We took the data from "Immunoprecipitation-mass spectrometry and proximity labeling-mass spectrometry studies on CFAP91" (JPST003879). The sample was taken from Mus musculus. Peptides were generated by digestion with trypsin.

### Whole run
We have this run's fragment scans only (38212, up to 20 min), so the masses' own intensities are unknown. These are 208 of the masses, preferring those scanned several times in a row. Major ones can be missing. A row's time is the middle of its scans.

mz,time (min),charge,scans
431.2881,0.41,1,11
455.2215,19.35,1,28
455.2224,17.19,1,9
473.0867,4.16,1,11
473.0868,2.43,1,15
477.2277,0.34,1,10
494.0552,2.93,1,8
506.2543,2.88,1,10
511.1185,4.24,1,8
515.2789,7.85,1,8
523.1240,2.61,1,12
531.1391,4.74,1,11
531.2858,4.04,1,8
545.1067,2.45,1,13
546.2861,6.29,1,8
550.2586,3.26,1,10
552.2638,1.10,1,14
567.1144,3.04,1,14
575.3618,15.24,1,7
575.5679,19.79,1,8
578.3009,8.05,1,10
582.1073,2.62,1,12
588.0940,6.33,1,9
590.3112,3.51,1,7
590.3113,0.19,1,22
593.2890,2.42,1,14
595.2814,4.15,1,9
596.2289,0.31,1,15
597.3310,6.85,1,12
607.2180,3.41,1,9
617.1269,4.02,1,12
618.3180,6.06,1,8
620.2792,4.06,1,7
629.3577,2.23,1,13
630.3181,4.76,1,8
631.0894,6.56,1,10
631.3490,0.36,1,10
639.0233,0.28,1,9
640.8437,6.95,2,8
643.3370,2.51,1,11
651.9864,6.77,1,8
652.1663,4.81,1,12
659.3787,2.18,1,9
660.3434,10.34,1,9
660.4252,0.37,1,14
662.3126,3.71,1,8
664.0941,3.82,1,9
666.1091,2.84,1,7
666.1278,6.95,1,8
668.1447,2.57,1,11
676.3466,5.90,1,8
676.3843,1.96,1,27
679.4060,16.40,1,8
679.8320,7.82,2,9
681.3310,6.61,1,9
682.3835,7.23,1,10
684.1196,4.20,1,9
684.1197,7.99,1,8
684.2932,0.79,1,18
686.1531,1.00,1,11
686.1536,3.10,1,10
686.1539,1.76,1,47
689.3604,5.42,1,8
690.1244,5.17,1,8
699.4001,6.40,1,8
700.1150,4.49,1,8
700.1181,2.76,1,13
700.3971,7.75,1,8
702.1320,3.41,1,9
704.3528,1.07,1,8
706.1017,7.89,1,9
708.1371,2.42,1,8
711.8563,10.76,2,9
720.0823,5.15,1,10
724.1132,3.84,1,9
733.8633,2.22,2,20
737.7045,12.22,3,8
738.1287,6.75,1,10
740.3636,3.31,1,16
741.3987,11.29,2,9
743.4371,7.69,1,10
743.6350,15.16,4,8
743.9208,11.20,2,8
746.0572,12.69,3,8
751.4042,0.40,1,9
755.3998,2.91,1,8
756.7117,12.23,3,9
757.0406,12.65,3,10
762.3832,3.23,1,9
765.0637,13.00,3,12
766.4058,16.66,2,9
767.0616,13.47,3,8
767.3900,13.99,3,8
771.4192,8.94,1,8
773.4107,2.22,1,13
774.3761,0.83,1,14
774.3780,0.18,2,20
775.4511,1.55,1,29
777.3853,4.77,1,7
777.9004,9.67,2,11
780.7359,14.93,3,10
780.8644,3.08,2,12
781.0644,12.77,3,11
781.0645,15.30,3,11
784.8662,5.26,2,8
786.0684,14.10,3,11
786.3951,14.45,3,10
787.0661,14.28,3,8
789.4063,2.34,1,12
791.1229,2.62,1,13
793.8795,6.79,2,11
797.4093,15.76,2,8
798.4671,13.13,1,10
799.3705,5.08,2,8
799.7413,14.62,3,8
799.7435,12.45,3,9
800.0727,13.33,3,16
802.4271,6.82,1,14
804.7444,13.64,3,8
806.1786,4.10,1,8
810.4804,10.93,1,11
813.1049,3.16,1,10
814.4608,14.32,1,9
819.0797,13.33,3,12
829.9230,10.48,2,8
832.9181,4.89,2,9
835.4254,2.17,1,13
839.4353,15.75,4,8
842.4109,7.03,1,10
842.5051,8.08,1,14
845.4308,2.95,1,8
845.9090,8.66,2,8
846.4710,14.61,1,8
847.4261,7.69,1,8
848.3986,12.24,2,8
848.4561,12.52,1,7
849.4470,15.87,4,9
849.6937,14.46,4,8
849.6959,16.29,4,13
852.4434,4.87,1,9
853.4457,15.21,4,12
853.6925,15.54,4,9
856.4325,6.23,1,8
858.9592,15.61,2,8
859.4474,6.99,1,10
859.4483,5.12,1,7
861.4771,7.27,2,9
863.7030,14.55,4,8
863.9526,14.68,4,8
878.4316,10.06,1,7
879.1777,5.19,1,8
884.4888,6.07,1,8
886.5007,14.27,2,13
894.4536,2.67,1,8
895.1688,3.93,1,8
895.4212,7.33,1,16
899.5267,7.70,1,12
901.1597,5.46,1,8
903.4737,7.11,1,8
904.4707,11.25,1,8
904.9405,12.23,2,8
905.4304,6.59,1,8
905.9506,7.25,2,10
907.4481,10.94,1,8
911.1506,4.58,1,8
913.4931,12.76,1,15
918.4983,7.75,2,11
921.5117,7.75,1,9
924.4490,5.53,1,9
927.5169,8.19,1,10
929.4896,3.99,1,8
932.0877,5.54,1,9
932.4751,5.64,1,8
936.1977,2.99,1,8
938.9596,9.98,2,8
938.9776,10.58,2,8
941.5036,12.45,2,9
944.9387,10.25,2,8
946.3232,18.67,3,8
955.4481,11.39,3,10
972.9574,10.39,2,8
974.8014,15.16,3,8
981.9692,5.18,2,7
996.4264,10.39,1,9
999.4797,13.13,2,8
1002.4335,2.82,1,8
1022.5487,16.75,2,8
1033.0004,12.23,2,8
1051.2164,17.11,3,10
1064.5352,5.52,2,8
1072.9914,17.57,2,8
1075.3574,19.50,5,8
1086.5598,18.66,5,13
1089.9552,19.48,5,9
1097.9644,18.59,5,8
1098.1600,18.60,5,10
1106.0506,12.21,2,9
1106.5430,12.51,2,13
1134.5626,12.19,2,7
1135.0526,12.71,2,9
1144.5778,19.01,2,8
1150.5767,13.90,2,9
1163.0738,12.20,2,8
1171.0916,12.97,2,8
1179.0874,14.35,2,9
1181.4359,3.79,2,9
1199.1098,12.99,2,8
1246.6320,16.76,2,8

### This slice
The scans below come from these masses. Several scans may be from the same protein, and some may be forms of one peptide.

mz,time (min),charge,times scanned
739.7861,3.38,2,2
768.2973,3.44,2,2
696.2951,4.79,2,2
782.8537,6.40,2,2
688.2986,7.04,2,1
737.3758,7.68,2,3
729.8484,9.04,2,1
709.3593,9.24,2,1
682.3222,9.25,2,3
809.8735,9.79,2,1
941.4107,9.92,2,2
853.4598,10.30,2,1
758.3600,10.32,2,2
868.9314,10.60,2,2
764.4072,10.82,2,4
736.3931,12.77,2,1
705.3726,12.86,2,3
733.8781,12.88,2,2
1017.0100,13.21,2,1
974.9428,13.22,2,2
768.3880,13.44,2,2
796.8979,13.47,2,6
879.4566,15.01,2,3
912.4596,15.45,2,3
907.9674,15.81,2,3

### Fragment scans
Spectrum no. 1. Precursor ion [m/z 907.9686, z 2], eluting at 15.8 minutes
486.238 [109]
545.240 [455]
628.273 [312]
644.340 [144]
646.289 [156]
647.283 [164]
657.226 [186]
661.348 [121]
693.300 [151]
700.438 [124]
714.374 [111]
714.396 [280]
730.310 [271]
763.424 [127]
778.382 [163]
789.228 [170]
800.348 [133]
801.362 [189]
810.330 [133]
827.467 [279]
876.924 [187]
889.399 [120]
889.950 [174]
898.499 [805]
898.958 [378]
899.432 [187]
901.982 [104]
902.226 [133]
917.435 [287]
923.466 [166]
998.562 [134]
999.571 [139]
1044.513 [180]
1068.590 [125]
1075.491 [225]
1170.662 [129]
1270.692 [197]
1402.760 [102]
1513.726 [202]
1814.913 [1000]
Best hit: [Carbamidomethyl]-LMNETTAVALAYGIYK (prob. 0.35); none of these (prob. 0.65)
Annotated peaks: 898.499 -> y8+, 545.240 -> b4+, 898.958 -> precursor-H2O++, 628.273 -> b5-H2O+, 917.435 -> b8+, 827.467 -> y7+, 730.310 -> b6-NH3+, 1270.692 -> y12+, 899.432 -> b8-H2O+, 646.289 -> b5+, 800.348 -> b7-H2O+, 1068.590 -> y10+, 714.374 -> y6+

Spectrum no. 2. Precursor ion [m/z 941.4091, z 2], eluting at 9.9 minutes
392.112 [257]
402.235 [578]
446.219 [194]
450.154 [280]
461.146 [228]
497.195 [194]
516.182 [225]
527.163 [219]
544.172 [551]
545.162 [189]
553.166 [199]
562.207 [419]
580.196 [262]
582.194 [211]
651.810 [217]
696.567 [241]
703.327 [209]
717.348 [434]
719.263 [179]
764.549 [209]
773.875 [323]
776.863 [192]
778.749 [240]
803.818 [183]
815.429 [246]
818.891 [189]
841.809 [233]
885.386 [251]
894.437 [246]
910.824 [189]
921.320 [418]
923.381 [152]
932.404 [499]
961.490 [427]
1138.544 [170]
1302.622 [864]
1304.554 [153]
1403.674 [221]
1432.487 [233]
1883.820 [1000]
Best hit: SC[Carbamidomethyl]GSSTPDEFPSDIPGTK (prob. 0.60); none of these (prob. 0.40)
Annotated peaks: 1302.622 -> y12+, 402.235 -> y4+, 932.404 -> precursor-H2O++, 961.490 -> y9+, 921.320 -> b9+, 580.196 -> b6+, 461.146 -> b5-H2O+, 1403.674 -> y13+, 651.810 -> y12++

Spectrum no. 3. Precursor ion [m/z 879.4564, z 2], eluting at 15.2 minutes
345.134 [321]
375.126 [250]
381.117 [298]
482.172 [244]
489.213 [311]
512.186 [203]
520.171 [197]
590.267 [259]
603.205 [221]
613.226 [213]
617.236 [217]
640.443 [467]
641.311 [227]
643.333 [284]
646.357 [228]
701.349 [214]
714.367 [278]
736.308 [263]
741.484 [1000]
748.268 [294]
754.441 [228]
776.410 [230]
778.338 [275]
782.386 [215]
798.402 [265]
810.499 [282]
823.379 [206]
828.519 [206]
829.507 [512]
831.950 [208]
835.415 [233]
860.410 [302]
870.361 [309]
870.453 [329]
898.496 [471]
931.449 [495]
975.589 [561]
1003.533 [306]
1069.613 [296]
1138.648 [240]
Best hit: LMNETTAVALAYGIYK (prob. 0.60); none of these (prob. 0.40)
Annotated peaks: 931.449 -> b9+, 898.496 -> y8+, 870.453 -> precursor-H2O++, 860.410 -> b8+, 643.333 -> y5+

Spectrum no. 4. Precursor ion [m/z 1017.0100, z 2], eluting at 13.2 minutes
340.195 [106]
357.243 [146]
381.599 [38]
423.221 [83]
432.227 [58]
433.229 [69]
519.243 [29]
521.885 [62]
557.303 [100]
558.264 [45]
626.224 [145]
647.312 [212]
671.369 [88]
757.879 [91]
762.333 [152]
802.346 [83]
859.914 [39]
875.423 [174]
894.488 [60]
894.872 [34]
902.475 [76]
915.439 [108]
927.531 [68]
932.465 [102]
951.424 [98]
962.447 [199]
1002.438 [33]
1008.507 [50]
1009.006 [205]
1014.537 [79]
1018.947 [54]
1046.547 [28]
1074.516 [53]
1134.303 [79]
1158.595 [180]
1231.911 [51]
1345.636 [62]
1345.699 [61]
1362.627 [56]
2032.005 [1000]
Best hit: [Carbamidomethyl]-IFNSGADLSGITEENAPLK (prob. 0.75); none of these (prob. 0.25)
Annotated peaks: 647.312 -> b6+, 962.447 -> b9+, 1158.595 -> y11+, 875.423 -> b8+, 762.333 -> b7+, 357.243 -> y3+, 757.879 -> y15++, 671.369 -> y6+, 1014.537 -> y9+, 1345.636 -> b13-NH3+, 432.227 -> b3+, 1362.627 -> b13+, 1008.507 -> precursor-NH3++, 558.264 -> b5-H2O+, 1002.438 -> b10-NH3+, 519.243 -> b4+

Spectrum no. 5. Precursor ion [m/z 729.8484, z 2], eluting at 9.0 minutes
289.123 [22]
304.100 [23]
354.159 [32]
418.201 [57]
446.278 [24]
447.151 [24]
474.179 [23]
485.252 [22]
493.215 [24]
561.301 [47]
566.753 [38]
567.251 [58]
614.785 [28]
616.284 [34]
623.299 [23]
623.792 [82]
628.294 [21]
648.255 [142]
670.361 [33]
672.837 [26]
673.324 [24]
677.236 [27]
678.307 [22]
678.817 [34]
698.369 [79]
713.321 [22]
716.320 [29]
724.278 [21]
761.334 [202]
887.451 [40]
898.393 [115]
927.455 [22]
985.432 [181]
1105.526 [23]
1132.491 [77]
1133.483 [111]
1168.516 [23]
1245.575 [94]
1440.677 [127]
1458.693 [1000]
Best hit: NVLFSHLDDNER (prob. 0.99)
Annotated peaks: 1458.693 -> precursor+, 761.334 -> y6+, 985.432 -> y8+, 648.255 -> y5+, 898.393 -> y7+, 1245.575 -> y10+, 698.369 -> b6+, 1132.491 -> y9+, 418.201 -> y3+, 561.301 -> b5+, 566.753 -> y9++, 670.361 -> a6+, 614.785 -> y10-NH3++, 672.837 -> y11++, 493.215 -> y8++, 623.299 -> y10++

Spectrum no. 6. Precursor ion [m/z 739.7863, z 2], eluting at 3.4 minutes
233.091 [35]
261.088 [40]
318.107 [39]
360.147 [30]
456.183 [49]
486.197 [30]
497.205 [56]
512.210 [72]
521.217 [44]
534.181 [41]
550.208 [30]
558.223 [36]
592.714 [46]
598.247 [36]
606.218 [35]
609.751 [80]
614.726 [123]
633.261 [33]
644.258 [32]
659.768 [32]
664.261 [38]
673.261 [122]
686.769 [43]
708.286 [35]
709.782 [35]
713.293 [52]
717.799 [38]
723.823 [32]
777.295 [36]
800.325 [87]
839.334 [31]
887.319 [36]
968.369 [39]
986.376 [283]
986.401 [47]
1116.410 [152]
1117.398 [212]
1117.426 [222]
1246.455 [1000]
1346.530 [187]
Best hit: GSSQHTDSGEMEVD (prob. 0.99)
Annotated peaks: 1246.455 -> b12+, 986.376 -> b10+, 1117.426 -> b11+, 614.726 -> b12-H2O++, 673.261 -> b13++, 800.325 -> b8+, 497.205 -> b5+, 713.293 -> b7+, 261.088 -> internal EM, 968.369 -> b10-H2O+, 318.107 -> internal GEM, 664.261 -> b13-H2O++, 598.247 -> b6+, 839.334 -> b9-H2O+, 360.147 -> b4+, 550.208 -> b11-H2O++

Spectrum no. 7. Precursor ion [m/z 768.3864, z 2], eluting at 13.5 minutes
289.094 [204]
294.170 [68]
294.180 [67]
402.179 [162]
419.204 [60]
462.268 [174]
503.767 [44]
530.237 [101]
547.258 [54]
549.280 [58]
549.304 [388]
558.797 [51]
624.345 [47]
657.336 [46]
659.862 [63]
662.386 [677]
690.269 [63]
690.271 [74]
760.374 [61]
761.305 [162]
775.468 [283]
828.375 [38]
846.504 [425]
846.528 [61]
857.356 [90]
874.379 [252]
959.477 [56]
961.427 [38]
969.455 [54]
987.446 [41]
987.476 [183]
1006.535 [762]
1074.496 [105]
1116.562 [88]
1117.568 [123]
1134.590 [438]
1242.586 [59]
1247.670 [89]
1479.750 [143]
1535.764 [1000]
Best hit: GC[Carbamidomethyl]ALQC[Carbamidomethyl]AILSPAFK (prob. 0.99)
Annotated peaks: 1535.764 -> precursor+, 1006.535 -> y9+, 662.386 -> y6+, 1134.590 -> y10+, 846.504 -> y8+, 549.304 -> y5+, 775.468 -> y7+, 874.379 -> b8+, 289.094 -> b3+, 987.476 -> b9+, 462.268 -> y4+, 402.179 -> b4+, 761.305 -> b7+, 1117.568 -> y10-NH3+, 1074.496 -> b10+, 530.237 -> b5+, 857.356 -> b8-NH3+, 1247.670 -> y11+, 294.180 -> y2+, 659.862 -> y12++, 690.269 -> b6+, 1242.586 -> b12+, 959.477 -> a9+, 969.455 -> b9-H2O+, 558.797 -> y10-H2O++, 624.345 -> y11++, 503.767 -> y9++

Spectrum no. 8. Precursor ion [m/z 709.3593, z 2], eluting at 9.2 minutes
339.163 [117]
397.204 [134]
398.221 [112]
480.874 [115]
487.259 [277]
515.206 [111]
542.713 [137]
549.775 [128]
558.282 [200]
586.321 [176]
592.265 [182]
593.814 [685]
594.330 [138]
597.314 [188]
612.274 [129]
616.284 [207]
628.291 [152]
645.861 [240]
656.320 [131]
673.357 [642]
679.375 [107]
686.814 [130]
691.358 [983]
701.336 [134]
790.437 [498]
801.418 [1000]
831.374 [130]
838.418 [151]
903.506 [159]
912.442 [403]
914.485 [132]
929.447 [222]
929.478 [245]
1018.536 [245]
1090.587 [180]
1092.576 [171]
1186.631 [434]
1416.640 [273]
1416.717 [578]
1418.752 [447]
Best hit: [Carbamidomethyl]-SSPADLVTVTDQK (prob. 0.35); none of these (prob. 0.65)
Annotated peaks: 691.358 -> y6+, 593.814 -> y11++, 673.357 -> y6-H2O+, 790.437 -> y7+, 1186.631 -> y11+, 1018.536 -> y9+, 903.506 -> y8+, 628.291 -> b6+, 397.204 -> internal PADL, 515.206 -> b5+

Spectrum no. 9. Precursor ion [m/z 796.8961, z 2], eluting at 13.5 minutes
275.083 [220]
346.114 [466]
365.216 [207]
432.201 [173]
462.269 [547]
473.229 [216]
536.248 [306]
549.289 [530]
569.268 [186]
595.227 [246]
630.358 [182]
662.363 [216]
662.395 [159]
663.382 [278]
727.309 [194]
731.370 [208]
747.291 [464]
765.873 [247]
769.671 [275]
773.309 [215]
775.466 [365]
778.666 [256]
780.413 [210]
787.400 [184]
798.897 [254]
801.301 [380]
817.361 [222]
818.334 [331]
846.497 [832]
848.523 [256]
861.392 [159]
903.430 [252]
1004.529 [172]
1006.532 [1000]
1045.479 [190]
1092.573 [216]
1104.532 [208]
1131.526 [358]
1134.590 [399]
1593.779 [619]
Relative to scan 7, the neutral mass is about 57.02 Da heavier. The peaks in common include that scan's y4+, y6+, y7+, y8+, y9+ and y10+. Shifted by that mass: scan 7's b3+ to 346.114, b6+ to 747.291, b7+ to 818.334, b10+ to 1131.526.
Best hit: [Carbamidomethyl]-GC[Carbamidomethyl]ALQC[Carbamidomethyl]AILSPAFK (prob. 0.85); none of these (prob. 0.15)
Annotated peaks: 1006.532 -> y9+, 846.497 -> y8+, 462.269 -> y4+, 346.114 -> b3+, 747.291 -> b6+, 1134.590 -> y10+, 801.301 -> b7-NH3+, 775.466 -> y7+, 1131.526 -> b10+, 818.334 -> b7+, 275.083 -> b2+, 731.370 -> y13-NH3++, 365.216 -> y3+, 662.395 -> y6+

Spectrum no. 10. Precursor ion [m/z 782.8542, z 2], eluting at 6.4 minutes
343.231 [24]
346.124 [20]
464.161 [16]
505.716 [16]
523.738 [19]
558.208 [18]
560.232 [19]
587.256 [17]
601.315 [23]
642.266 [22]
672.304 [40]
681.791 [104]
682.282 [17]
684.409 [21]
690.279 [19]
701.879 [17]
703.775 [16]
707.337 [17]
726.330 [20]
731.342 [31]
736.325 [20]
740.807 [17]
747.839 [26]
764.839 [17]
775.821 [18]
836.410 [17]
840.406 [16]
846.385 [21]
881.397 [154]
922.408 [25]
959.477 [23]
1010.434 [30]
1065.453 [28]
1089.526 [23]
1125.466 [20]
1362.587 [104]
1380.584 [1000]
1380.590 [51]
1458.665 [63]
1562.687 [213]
Best hit: ALPGTDEPYESSGNK (prob. 0.90)
Annotated peaks: 881.397 -> y8+, 681.791 -> y13-H2O++, 1362.587 -> y13-H2O+, 1380.590 -> y13+, 1010.434 -> y9+, 642.266 -> y12++, 346.124 -> internal TDE, 1125.466 -> y10+, 682.282 -> y13-NH3++, 505.716 -> y9++

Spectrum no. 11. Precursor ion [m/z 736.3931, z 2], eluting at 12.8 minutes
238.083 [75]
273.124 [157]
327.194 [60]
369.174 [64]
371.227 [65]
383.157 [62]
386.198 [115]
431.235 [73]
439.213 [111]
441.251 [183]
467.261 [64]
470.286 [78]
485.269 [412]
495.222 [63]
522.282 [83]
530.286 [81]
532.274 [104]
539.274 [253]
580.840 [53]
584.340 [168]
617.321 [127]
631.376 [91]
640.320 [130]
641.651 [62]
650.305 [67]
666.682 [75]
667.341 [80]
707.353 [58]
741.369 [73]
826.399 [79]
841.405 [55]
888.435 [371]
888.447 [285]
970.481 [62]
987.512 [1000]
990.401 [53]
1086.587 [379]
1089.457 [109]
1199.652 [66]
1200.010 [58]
Best hit: NSALVVFTTYTQK (prob. 0.99)
Annotated peaks: 987.512 -> y8+, 485.269 -> b5+, 1086.587 -> y9+, 888.447 -> y7+, 539.274 -> y4+, 584.340 -> b6+, 273.124 -> b3+, 640.320 -> y5+, 386.198 -> b4+, 741.369 -> y6+, 1199.652 -> y10+, 371.227 -> internal SALV, 467.261 -> b5-H2O+, 369.174 -> b4-NH3+, 970.481 -> y8-NH3+

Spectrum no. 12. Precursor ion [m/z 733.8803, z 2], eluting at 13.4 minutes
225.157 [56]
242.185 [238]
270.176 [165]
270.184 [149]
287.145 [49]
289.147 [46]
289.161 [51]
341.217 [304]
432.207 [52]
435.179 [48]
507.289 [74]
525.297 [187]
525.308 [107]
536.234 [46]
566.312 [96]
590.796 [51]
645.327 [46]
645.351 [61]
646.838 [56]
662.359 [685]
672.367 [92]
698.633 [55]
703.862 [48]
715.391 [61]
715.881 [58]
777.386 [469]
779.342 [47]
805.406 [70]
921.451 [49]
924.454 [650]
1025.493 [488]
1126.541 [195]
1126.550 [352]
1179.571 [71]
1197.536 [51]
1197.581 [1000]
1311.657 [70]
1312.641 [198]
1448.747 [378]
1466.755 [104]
Best hit: [Carbamidomethyl]-VLATTFDPYLGGR (prob. 0.55); none of these (prob. 0.45)
Annotated peaks: 1197.581 -> y11+, 662.359 -> y6+, 924.454 -> y8+, 1025.493 -> y9+, 777.386 -> y7+, 1126.550 -> y10+, 341.217 -> b3+, 242.185 -> a2+, 1466.755 -> precursor+, 672.367 -> b6-H2O+, 1179.571 -> y11-H2O+, 805.406 -> b7+, 646.838 -> y12-H2O++, 289.161 -> y3+, 645.327 -> y6-NH3+

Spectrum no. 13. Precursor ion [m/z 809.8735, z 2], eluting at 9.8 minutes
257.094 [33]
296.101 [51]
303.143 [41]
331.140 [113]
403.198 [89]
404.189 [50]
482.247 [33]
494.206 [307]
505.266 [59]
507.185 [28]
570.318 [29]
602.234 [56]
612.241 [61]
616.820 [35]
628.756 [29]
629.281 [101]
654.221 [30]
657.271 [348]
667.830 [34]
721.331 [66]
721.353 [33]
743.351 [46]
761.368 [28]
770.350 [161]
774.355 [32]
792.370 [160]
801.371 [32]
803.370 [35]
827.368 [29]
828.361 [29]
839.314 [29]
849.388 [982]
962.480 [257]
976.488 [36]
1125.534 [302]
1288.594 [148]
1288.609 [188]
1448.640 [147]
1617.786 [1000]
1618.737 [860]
Best hit: [Carbamidomethyl]-LC[Carbamidomethyl]YYIGATDDAATK (prob. 0.90)
Annotated peaks: 849.388 -> y9+, 1618.737 -> precursor+, 657.271 -> b4+, 494.206 -> b3+, 1125.534 -> y11+, 962.480 -> y10+, 1288.609 -> y12+, 770.350 -> b5+, 792.370 -> y8+, 1448.640 -> y13+, 331.140 -> b2+, 721.331 -> y7+, 505.266 -> y5+, 303.143 -> a2+, 774.355 -> y8-H2O+, 801.371 -> precursor-NH3++, 827.368 -> b6+

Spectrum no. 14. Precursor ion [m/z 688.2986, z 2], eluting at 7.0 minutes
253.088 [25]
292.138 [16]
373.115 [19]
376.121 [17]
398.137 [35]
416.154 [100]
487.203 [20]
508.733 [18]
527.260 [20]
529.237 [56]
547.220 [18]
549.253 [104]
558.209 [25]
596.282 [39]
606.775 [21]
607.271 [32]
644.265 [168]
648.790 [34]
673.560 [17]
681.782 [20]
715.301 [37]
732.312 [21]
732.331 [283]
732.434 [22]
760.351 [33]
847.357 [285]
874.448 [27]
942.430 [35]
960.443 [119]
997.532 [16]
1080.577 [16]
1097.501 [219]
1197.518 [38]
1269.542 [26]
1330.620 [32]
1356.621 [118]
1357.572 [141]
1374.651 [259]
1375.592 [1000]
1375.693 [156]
Best hit: YDHLDPAEMER (prob. 0.99)
Annotated peaks: 1375.592 -> precursor+, 847.357 -> y7+, 732.331 -> y6+, 1097.501 -> y9+, 644.265 -> b5+, 960.443 -> y8+, 549.253 -> y9++, 416.154 -> b3+, 529.237 -> b4+, 715.301 -> y6-NH3+, 942.430 -> y8-H2O+, 547.220 -> y4-NH3+

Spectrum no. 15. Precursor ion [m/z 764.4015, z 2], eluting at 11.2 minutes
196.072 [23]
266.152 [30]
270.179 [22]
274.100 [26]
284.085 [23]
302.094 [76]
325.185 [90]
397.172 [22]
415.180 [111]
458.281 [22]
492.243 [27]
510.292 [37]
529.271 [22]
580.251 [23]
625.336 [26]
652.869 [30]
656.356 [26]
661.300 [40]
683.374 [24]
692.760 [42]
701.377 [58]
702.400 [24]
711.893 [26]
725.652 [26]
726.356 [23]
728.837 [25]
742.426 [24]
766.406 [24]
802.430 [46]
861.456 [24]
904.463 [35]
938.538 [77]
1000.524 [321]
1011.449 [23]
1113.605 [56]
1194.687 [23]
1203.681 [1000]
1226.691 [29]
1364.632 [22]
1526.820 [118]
Best hit: GDEILAATMRPPEK (prob. 0.60); none of these (prob. 0.40)
Annotated peaks: 1000.524 -> y9+, 415.180 -> b4+, 302.094 -> b3+, 1113.605 -> y10+, 1226.691 -> y11+, 274.100 -> a3+, 284.085 -> b3-H2O+, 397.172 -> b4-H2O+

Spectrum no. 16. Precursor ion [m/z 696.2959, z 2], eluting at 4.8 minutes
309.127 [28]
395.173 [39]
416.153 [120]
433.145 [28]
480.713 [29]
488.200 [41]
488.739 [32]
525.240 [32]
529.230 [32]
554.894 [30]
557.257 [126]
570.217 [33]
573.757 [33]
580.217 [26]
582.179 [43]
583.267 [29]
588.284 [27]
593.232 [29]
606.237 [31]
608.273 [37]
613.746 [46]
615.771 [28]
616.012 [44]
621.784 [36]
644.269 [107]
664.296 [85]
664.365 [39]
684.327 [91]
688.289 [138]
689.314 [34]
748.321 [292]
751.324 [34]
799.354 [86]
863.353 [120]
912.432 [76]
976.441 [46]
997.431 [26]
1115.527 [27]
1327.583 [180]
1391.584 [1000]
Compared with scan 14, this peptide measures about 15.99 Da heavier. Shared peaks include scan 14's b3+, b4+ and b5+. Shifted by that mass, divided by the ion's charge: scan 14's y6+ to 748.321, y7+ to 863.353, y8+ to 976.441, y9++ to 557.257.
Best hit: YDHLDPAEM[Oxidation]ER (prob. 0.90)
Annotated peaks: 1391.584 -> precursor+, 748.321 -> y6+, 557.257 -> y9++, 863.353 -> y7+, 416.153 -> b3+, 644.269 -> b5+, 684.327 -> y6-CH4SO+, 799.354 -> y7-CH4SO+, 664.296 -> precursor-CH4SO++, 912.432 -> y8-CH4SO+, 976.441 -> y8+, 529.230 -> b4+

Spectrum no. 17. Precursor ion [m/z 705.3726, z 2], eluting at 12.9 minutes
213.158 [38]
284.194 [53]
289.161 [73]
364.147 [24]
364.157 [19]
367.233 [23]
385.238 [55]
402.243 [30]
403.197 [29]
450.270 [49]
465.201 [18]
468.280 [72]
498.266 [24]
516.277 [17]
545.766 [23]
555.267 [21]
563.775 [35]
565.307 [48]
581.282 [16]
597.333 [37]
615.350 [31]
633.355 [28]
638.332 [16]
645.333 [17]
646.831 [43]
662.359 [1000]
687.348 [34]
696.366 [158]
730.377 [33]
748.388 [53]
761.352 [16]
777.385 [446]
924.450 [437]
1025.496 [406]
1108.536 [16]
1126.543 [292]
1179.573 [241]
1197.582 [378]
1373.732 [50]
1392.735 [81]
Best hit: VLATTFDPYLGGR (prob. 0.99)
Annotated peaks: 662.359 -> y6+, 777.385 -> y7+, 924.450 -> y8+, 1025.496 -> y9+, 1197.582 -> y11+, 1126.543 -> y10+, 1179.573 -> y11-H2O+, 696.366 -> precursor-H2O++, 289.161 -> y3+, 468.280 -> b5-H2O+, 385.238 -> b4+, 284.194 -> b3+, 748.388 -> b7+, 565.307 -> y5+, 646.831 -> y12-H2O++, 213.158 -> b2+, 563.775 -> y10++, 730.377 -> b7-H2O+, 615.350 -> b6-H2O+, 402.243 -> y4+, 633.355 -> b6+, 364.147 -> internal TFD, 367.233 -> b4-H2O+, 555.267 -> y10-NH3++, 645.333 -> y6-NH3+, 1108.536 -> y10-H2O+

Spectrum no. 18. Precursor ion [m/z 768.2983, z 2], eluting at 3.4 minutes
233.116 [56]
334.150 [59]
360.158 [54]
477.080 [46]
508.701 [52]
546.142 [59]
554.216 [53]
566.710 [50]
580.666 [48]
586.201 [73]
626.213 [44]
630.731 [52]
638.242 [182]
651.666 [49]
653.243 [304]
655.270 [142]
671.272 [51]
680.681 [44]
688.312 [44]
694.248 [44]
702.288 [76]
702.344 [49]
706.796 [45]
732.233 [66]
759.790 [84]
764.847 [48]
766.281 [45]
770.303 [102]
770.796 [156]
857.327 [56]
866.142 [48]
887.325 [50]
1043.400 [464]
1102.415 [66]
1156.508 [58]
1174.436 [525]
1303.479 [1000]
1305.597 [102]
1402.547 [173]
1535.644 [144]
Compared with scan 6, this peptide measures about 57.02 Da heavier. Moved by the same mass: that scan's b6+ to 655.270, b7+ to 770.303, b10+ to 1043.400, b11+ to 1174.436, b12+ to 1303.479.
Best hit: [Carbamidomethyl]-GSSQHTDSGEMEVD (prob. 0.60); GSSQH[Carbamidomethyl]TDSGEMEVD (prob. 0.15); none of these (prob. 0.25)
Annotated peaks (first sequence): 1303.479 -> b12+, 1174.436 -> b11+, 1043.400 -> b10+, 638.242 -> b6-NH3+, 1402.547 -> b13+, 655.270 -> b6+, 770.303 -> b7+, 759.790 -> precursor-NH3++, 233.116 -> y2+, 857.327 -> b8+, 360.158 -> internal MEV, 766.281 -> y7+

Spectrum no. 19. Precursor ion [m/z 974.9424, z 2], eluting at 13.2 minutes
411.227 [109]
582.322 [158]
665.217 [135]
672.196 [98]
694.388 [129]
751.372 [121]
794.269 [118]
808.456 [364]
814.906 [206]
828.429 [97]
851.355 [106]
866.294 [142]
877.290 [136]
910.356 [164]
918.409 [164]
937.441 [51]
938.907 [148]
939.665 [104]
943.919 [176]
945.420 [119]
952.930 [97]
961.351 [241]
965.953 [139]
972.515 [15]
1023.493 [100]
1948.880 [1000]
Best hit: NDSSC[Carbamidomethyl]TEALYNIGLTYK (prob. 0.90)
Annotated peaks: 808.456 -> y7+, 961.351 -> b9-NH3+, 965.953 -> precursor-H2O++, 665.217 -> b6+, 794.269 -> b7+, 411.227 -> y3+

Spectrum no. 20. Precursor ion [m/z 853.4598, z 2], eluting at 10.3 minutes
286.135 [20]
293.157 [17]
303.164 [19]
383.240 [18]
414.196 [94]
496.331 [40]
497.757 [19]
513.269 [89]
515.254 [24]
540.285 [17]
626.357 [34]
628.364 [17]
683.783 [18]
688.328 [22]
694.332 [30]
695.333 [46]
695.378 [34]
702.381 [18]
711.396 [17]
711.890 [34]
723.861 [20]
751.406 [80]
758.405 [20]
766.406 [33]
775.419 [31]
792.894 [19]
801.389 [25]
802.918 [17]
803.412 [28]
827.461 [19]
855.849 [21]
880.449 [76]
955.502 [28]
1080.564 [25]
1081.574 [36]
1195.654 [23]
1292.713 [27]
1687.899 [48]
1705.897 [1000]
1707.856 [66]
Best hit: [Carbamidomethyl]-VEQVLSLEPQHELK (prob. 0.85); none of these (prob. 0.15)
Annotated peaks: 1705.897 -> precursor+, 414.196 -> b3+, 513.269 -> b4+, 751.406 -> y6+, 880.449 -> y7+, 766.406 -> y13-H2O++, 775.419 -> y13++, 955.502 -> b8+, 1292.713 -> y11+, 1080.564 -> y9+, 723.861 -> b12++, 286.135 -> b2+, 702.381 -> y12-NH3++

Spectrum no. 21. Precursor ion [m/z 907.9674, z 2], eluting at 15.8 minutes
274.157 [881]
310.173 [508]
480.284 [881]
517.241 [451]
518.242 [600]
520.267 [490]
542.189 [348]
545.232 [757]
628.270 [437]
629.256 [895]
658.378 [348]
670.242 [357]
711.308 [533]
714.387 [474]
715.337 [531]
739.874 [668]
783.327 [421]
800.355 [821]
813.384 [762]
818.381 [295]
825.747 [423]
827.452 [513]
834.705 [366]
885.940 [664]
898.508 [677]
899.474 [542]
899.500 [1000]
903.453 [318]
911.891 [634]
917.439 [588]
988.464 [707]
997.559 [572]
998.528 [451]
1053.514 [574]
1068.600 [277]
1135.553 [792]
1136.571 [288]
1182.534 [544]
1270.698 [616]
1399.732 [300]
Best hit: [Carbamidomethyl]-LMNETTAVALAYGIYK (prob. 0.70); none of these (prob. 0.30)
Annotated peaks: 629.256 -> b5-NH3+, 274.157 -> a2+, 480.284 -> y4+, 800.355 -> b7-H2O+, 545.232 -> b4+, 988.464 -> b9+, 898.508 -> y8+, 1270.698 -> y12+, 917.439 -> b8+, 997.559 -> y9+, 899.474 -> precursor-NH3++, 827.452 -> y7+, 310.173 -> y2+, 714.387 -> y6+, 517.241 -> a4+, 628.270 -> b5-H2O+, 1399.732 -> y13+, 818.381 -> b7+, 1068.600 -> y10+

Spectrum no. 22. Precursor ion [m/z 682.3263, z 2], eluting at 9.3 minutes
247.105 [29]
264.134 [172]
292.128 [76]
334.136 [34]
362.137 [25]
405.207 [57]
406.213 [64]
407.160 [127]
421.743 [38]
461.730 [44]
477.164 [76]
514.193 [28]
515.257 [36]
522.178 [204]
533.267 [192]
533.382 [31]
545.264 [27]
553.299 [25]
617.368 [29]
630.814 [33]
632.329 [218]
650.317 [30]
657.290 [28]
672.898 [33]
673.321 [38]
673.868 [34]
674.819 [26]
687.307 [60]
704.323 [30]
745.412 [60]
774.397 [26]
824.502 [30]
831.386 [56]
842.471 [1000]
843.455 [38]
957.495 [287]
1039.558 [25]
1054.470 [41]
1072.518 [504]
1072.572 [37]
Best hit: [Carbamidomethyl]-SFDDPIVQTER (prob. 0.65); none of these (prob. 0.35)
Annotated peaks: 842.471 -> y7+, 1072.518 -> y9+, 957.495 -> y8+, 632.329 -> y5+, 522.178 -> b4+, 533.267 -> y4+, 264.134 -> a2+, 407.160 -> b3+, 292.128 -> b2+, 745.412 -> y6+, 405.207 -> y3+, 831.386 -> b7+, 421.743 -> y7++, 673.321 -> precursor-H2O++, 515.257 -> y4-H2O+

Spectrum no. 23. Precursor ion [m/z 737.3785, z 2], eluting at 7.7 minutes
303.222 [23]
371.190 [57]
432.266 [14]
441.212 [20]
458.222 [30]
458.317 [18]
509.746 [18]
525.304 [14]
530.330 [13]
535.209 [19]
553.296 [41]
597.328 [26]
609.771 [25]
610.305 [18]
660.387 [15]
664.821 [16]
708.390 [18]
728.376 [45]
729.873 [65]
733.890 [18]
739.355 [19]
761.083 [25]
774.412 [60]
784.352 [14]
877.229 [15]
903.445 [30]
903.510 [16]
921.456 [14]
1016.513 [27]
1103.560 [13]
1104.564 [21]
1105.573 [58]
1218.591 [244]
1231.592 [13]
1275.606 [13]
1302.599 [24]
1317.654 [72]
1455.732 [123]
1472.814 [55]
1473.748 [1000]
Best hit: [Carbamidomethyl]-VVDSIEDEVQKR (prob. 0.85); none of these (prob. 0.15)
Annotated peaks: 1473.748 -> precursor+, 1218.591 -> y10+, 1317.654 -> y11+, 774.412 -> y6+, 371.190 -> b3+, 728.376 -> precursor-H2O++, 553.296 -> b5-H2O+, 458.222 -> b4+, 903.445 -> y7+, 1103.560 -> y9+

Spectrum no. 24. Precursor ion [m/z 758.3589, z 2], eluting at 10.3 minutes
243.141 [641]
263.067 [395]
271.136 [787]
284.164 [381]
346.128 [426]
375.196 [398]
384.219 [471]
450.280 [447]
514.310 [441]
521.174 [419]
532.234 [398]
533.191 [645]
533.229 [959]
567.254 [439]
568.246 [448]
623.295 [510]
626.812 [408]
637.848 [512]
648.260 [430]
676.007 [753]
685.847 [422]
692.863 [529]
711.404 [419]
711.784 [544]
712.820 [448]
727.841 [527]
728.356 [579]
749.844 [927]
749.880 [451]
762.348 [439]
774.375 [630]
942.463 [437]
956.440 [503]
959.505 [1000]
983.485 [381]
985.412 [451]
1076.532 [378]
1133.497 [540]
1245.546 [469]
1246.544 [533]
Best hit: unknown

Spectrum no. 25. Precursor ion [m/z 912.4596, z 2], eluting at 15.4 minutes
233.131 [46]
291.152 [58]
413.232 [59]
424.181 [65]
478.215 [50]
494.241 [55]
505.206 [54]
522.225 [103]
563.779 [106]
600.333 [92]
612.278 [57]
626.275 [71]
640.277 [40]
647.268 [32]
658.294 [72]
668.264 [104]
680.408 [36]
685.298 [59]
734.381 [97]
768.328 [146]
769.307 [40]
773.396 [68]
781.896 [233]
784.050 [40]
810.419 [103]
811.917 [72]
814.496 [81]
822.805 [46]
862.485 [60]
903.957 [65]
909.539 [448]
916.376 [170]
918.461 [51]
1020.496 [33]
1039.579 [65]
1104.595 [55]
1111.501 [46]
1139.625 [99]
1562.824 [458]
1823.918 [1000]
Best hit: [Carbamidomethyl]-FGPYYTEPVIAGLDPK (prob. 0.35); none of these (prob. 0.65)
Annotated peaks: 1823.918 -> precursor+, 1562.824 -> y14+, 909.539 -> y9+, 781.896 -> y14++, 768.328 -> b6-H2O+, 522.225 -> b4+, 810.419 -> y15++, 1139.625 -> y11+, 600.333 -> y6+, 773.396 -> y14-NH3++, 903.957 -> precursor-NH3++, 685.298 -> b5+, 494.241 -> a4+, 1111.501 -> b9+

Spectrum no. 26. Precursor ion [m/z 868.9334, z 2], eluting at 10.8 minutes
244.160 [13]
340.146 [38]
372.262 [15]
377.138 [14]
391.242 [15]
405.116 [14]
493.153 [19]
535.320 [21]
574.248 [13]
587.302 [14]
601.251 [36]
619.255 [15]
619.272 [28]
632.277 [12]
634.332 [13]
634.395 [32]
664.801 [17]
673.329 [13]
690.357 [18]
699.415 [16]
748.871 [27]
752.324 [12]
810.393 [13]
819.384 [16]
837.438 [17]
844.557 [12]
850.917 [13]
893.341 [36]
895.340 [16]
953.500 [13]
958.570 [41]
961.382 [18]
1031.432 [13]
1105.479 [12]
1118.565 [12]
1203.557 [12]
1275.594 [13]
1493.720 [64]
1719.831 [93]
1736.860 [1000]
Best hit: ELDNFC[Carbamidomethyl]NPIVYKPK (prob. 0.99)
Annotated peaks: 1736.860 -> precursor+, 1493.720 -> b12+, 958.570 -> y8+, 340.146 -> b3-H2O+, 893.341 -> b7+, 601.251 -> b5-H2O+, 634.395 -> y5+, 619.272 -> b5+, 535.320 -> y4+, 690.357 -> y11++, 372.262 -> y3+

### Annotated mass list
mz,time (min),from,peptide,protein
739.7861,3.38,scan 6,GSSQHTDSGEMEVD,Hspa4l
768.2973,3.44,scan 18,[Carbamidomethyl]-GSSQHTDSGEMEVD (uncertain),"Hspa4l, if the peptide is right"
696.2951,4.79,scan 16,YDHLDPAEM[Oxidation]ER,Hspa4l
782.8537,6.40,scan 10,ALPGTDEPYESSGNK,Ift88
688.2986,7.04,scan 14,YDHLDPAEMER,Hspa4l
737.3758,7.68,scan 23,[Carbamidomethyl]-VVDSIEDEVQKR,Farsa
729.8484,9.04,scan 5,NVLFSHLDDNER,Prkar1a (or a close relative)
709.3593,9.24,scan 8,[Carbamidomethyl]-SSPADLVTVTDQK (only a guess),"Impa1, if the peptide is right"
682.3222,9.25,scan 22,[Carbamidomethyl]-SFDDPIVQTER (uncertain),"Hspa4l, if the peptide is right"
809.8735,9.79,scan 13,[Carbamidomethyl]-LC[Carbamidomethyl]YYIGATDDAATK,Manf
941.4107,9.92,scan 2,SC[Carbamidomethyl]GSSTPDEFPSDIPGTK (uncertain),"Eif2s3y, if the peptide is right"
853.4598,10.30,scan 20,[Carbamidomethyl]-VEQVLSLEPQHELK,Vapb
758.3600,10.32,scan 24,not assigned,-
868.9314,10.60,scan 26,ELDNFC[Carbamidomethyl]NPIVYKPK,Hspa4l
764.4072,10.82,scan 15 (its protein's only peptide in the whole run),GDEILAATMRPPEK (uncertain),"Ppil2, if the peptide is right (rests on one peptide)"
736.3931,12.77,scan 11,NSALVVFTTYTQK,Get4
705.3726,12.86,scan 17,VLATTFDPYLGGR,Hspa4l
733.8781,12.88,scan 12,[Carbamidomethyl]-VLATTFDPYLGGR (uncertain),"Hspa4l, if the peptide is right"
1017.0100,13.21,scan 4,[Carbamidomethyl]-IFNSGADLSGITEENAPLK (uncertain),"Serpina1e, if the peptide is right"
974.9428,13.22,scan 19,NDSSC[Carbamidomethyl]TEALYNIGLTYK,Ift88
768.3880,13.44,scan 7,GC[Carbamidomethyl]ALQC[Carbamidomethyl]AILSPAFK,Hspa4l (or a close relative)
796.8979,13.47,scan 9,[Carbamidomethyl]-GC[Carbamidomethyl]ALQC[Carbamidomethyl]AILSPAFK,Hspa4l (or a close relative)
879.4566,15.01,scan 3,LMNETTAVALAYGIYK (uncertain),"Hspa4l (or a close relative), if the peptide is right"
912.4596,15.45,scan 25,[Carbamidomethyl]-FGPYYTEPVIAGLDPK (only a guess),"Psmb3, if the peptide is right"
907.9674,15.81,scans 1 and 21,[Carbamidomethyl]-LMNETTAVALAYGIYK (uncertain),"Hspa4l (or a close relative), if the peptide is right"

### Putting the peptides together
- Scans 6, 7, 9, 14, 16, 17 and 26: 5 peptides of Heat shock 70 kDa protein 4L (Hspa4l, P48722). These scans cover residues 222-234, 375-388, 726-736, 777-790 and 825-838 of its 838 residues. 1 of the peptides could also come from a close relative. Scans 1, 3, 12, 18, 21 and 22 may belong here too.
- Scans 10 and 19: 2 peptides of Intraflagellar transport protein 88 homolog (Ift88, Q61371). These scans cover residues 513-529 and 768-782 of its 824 residues.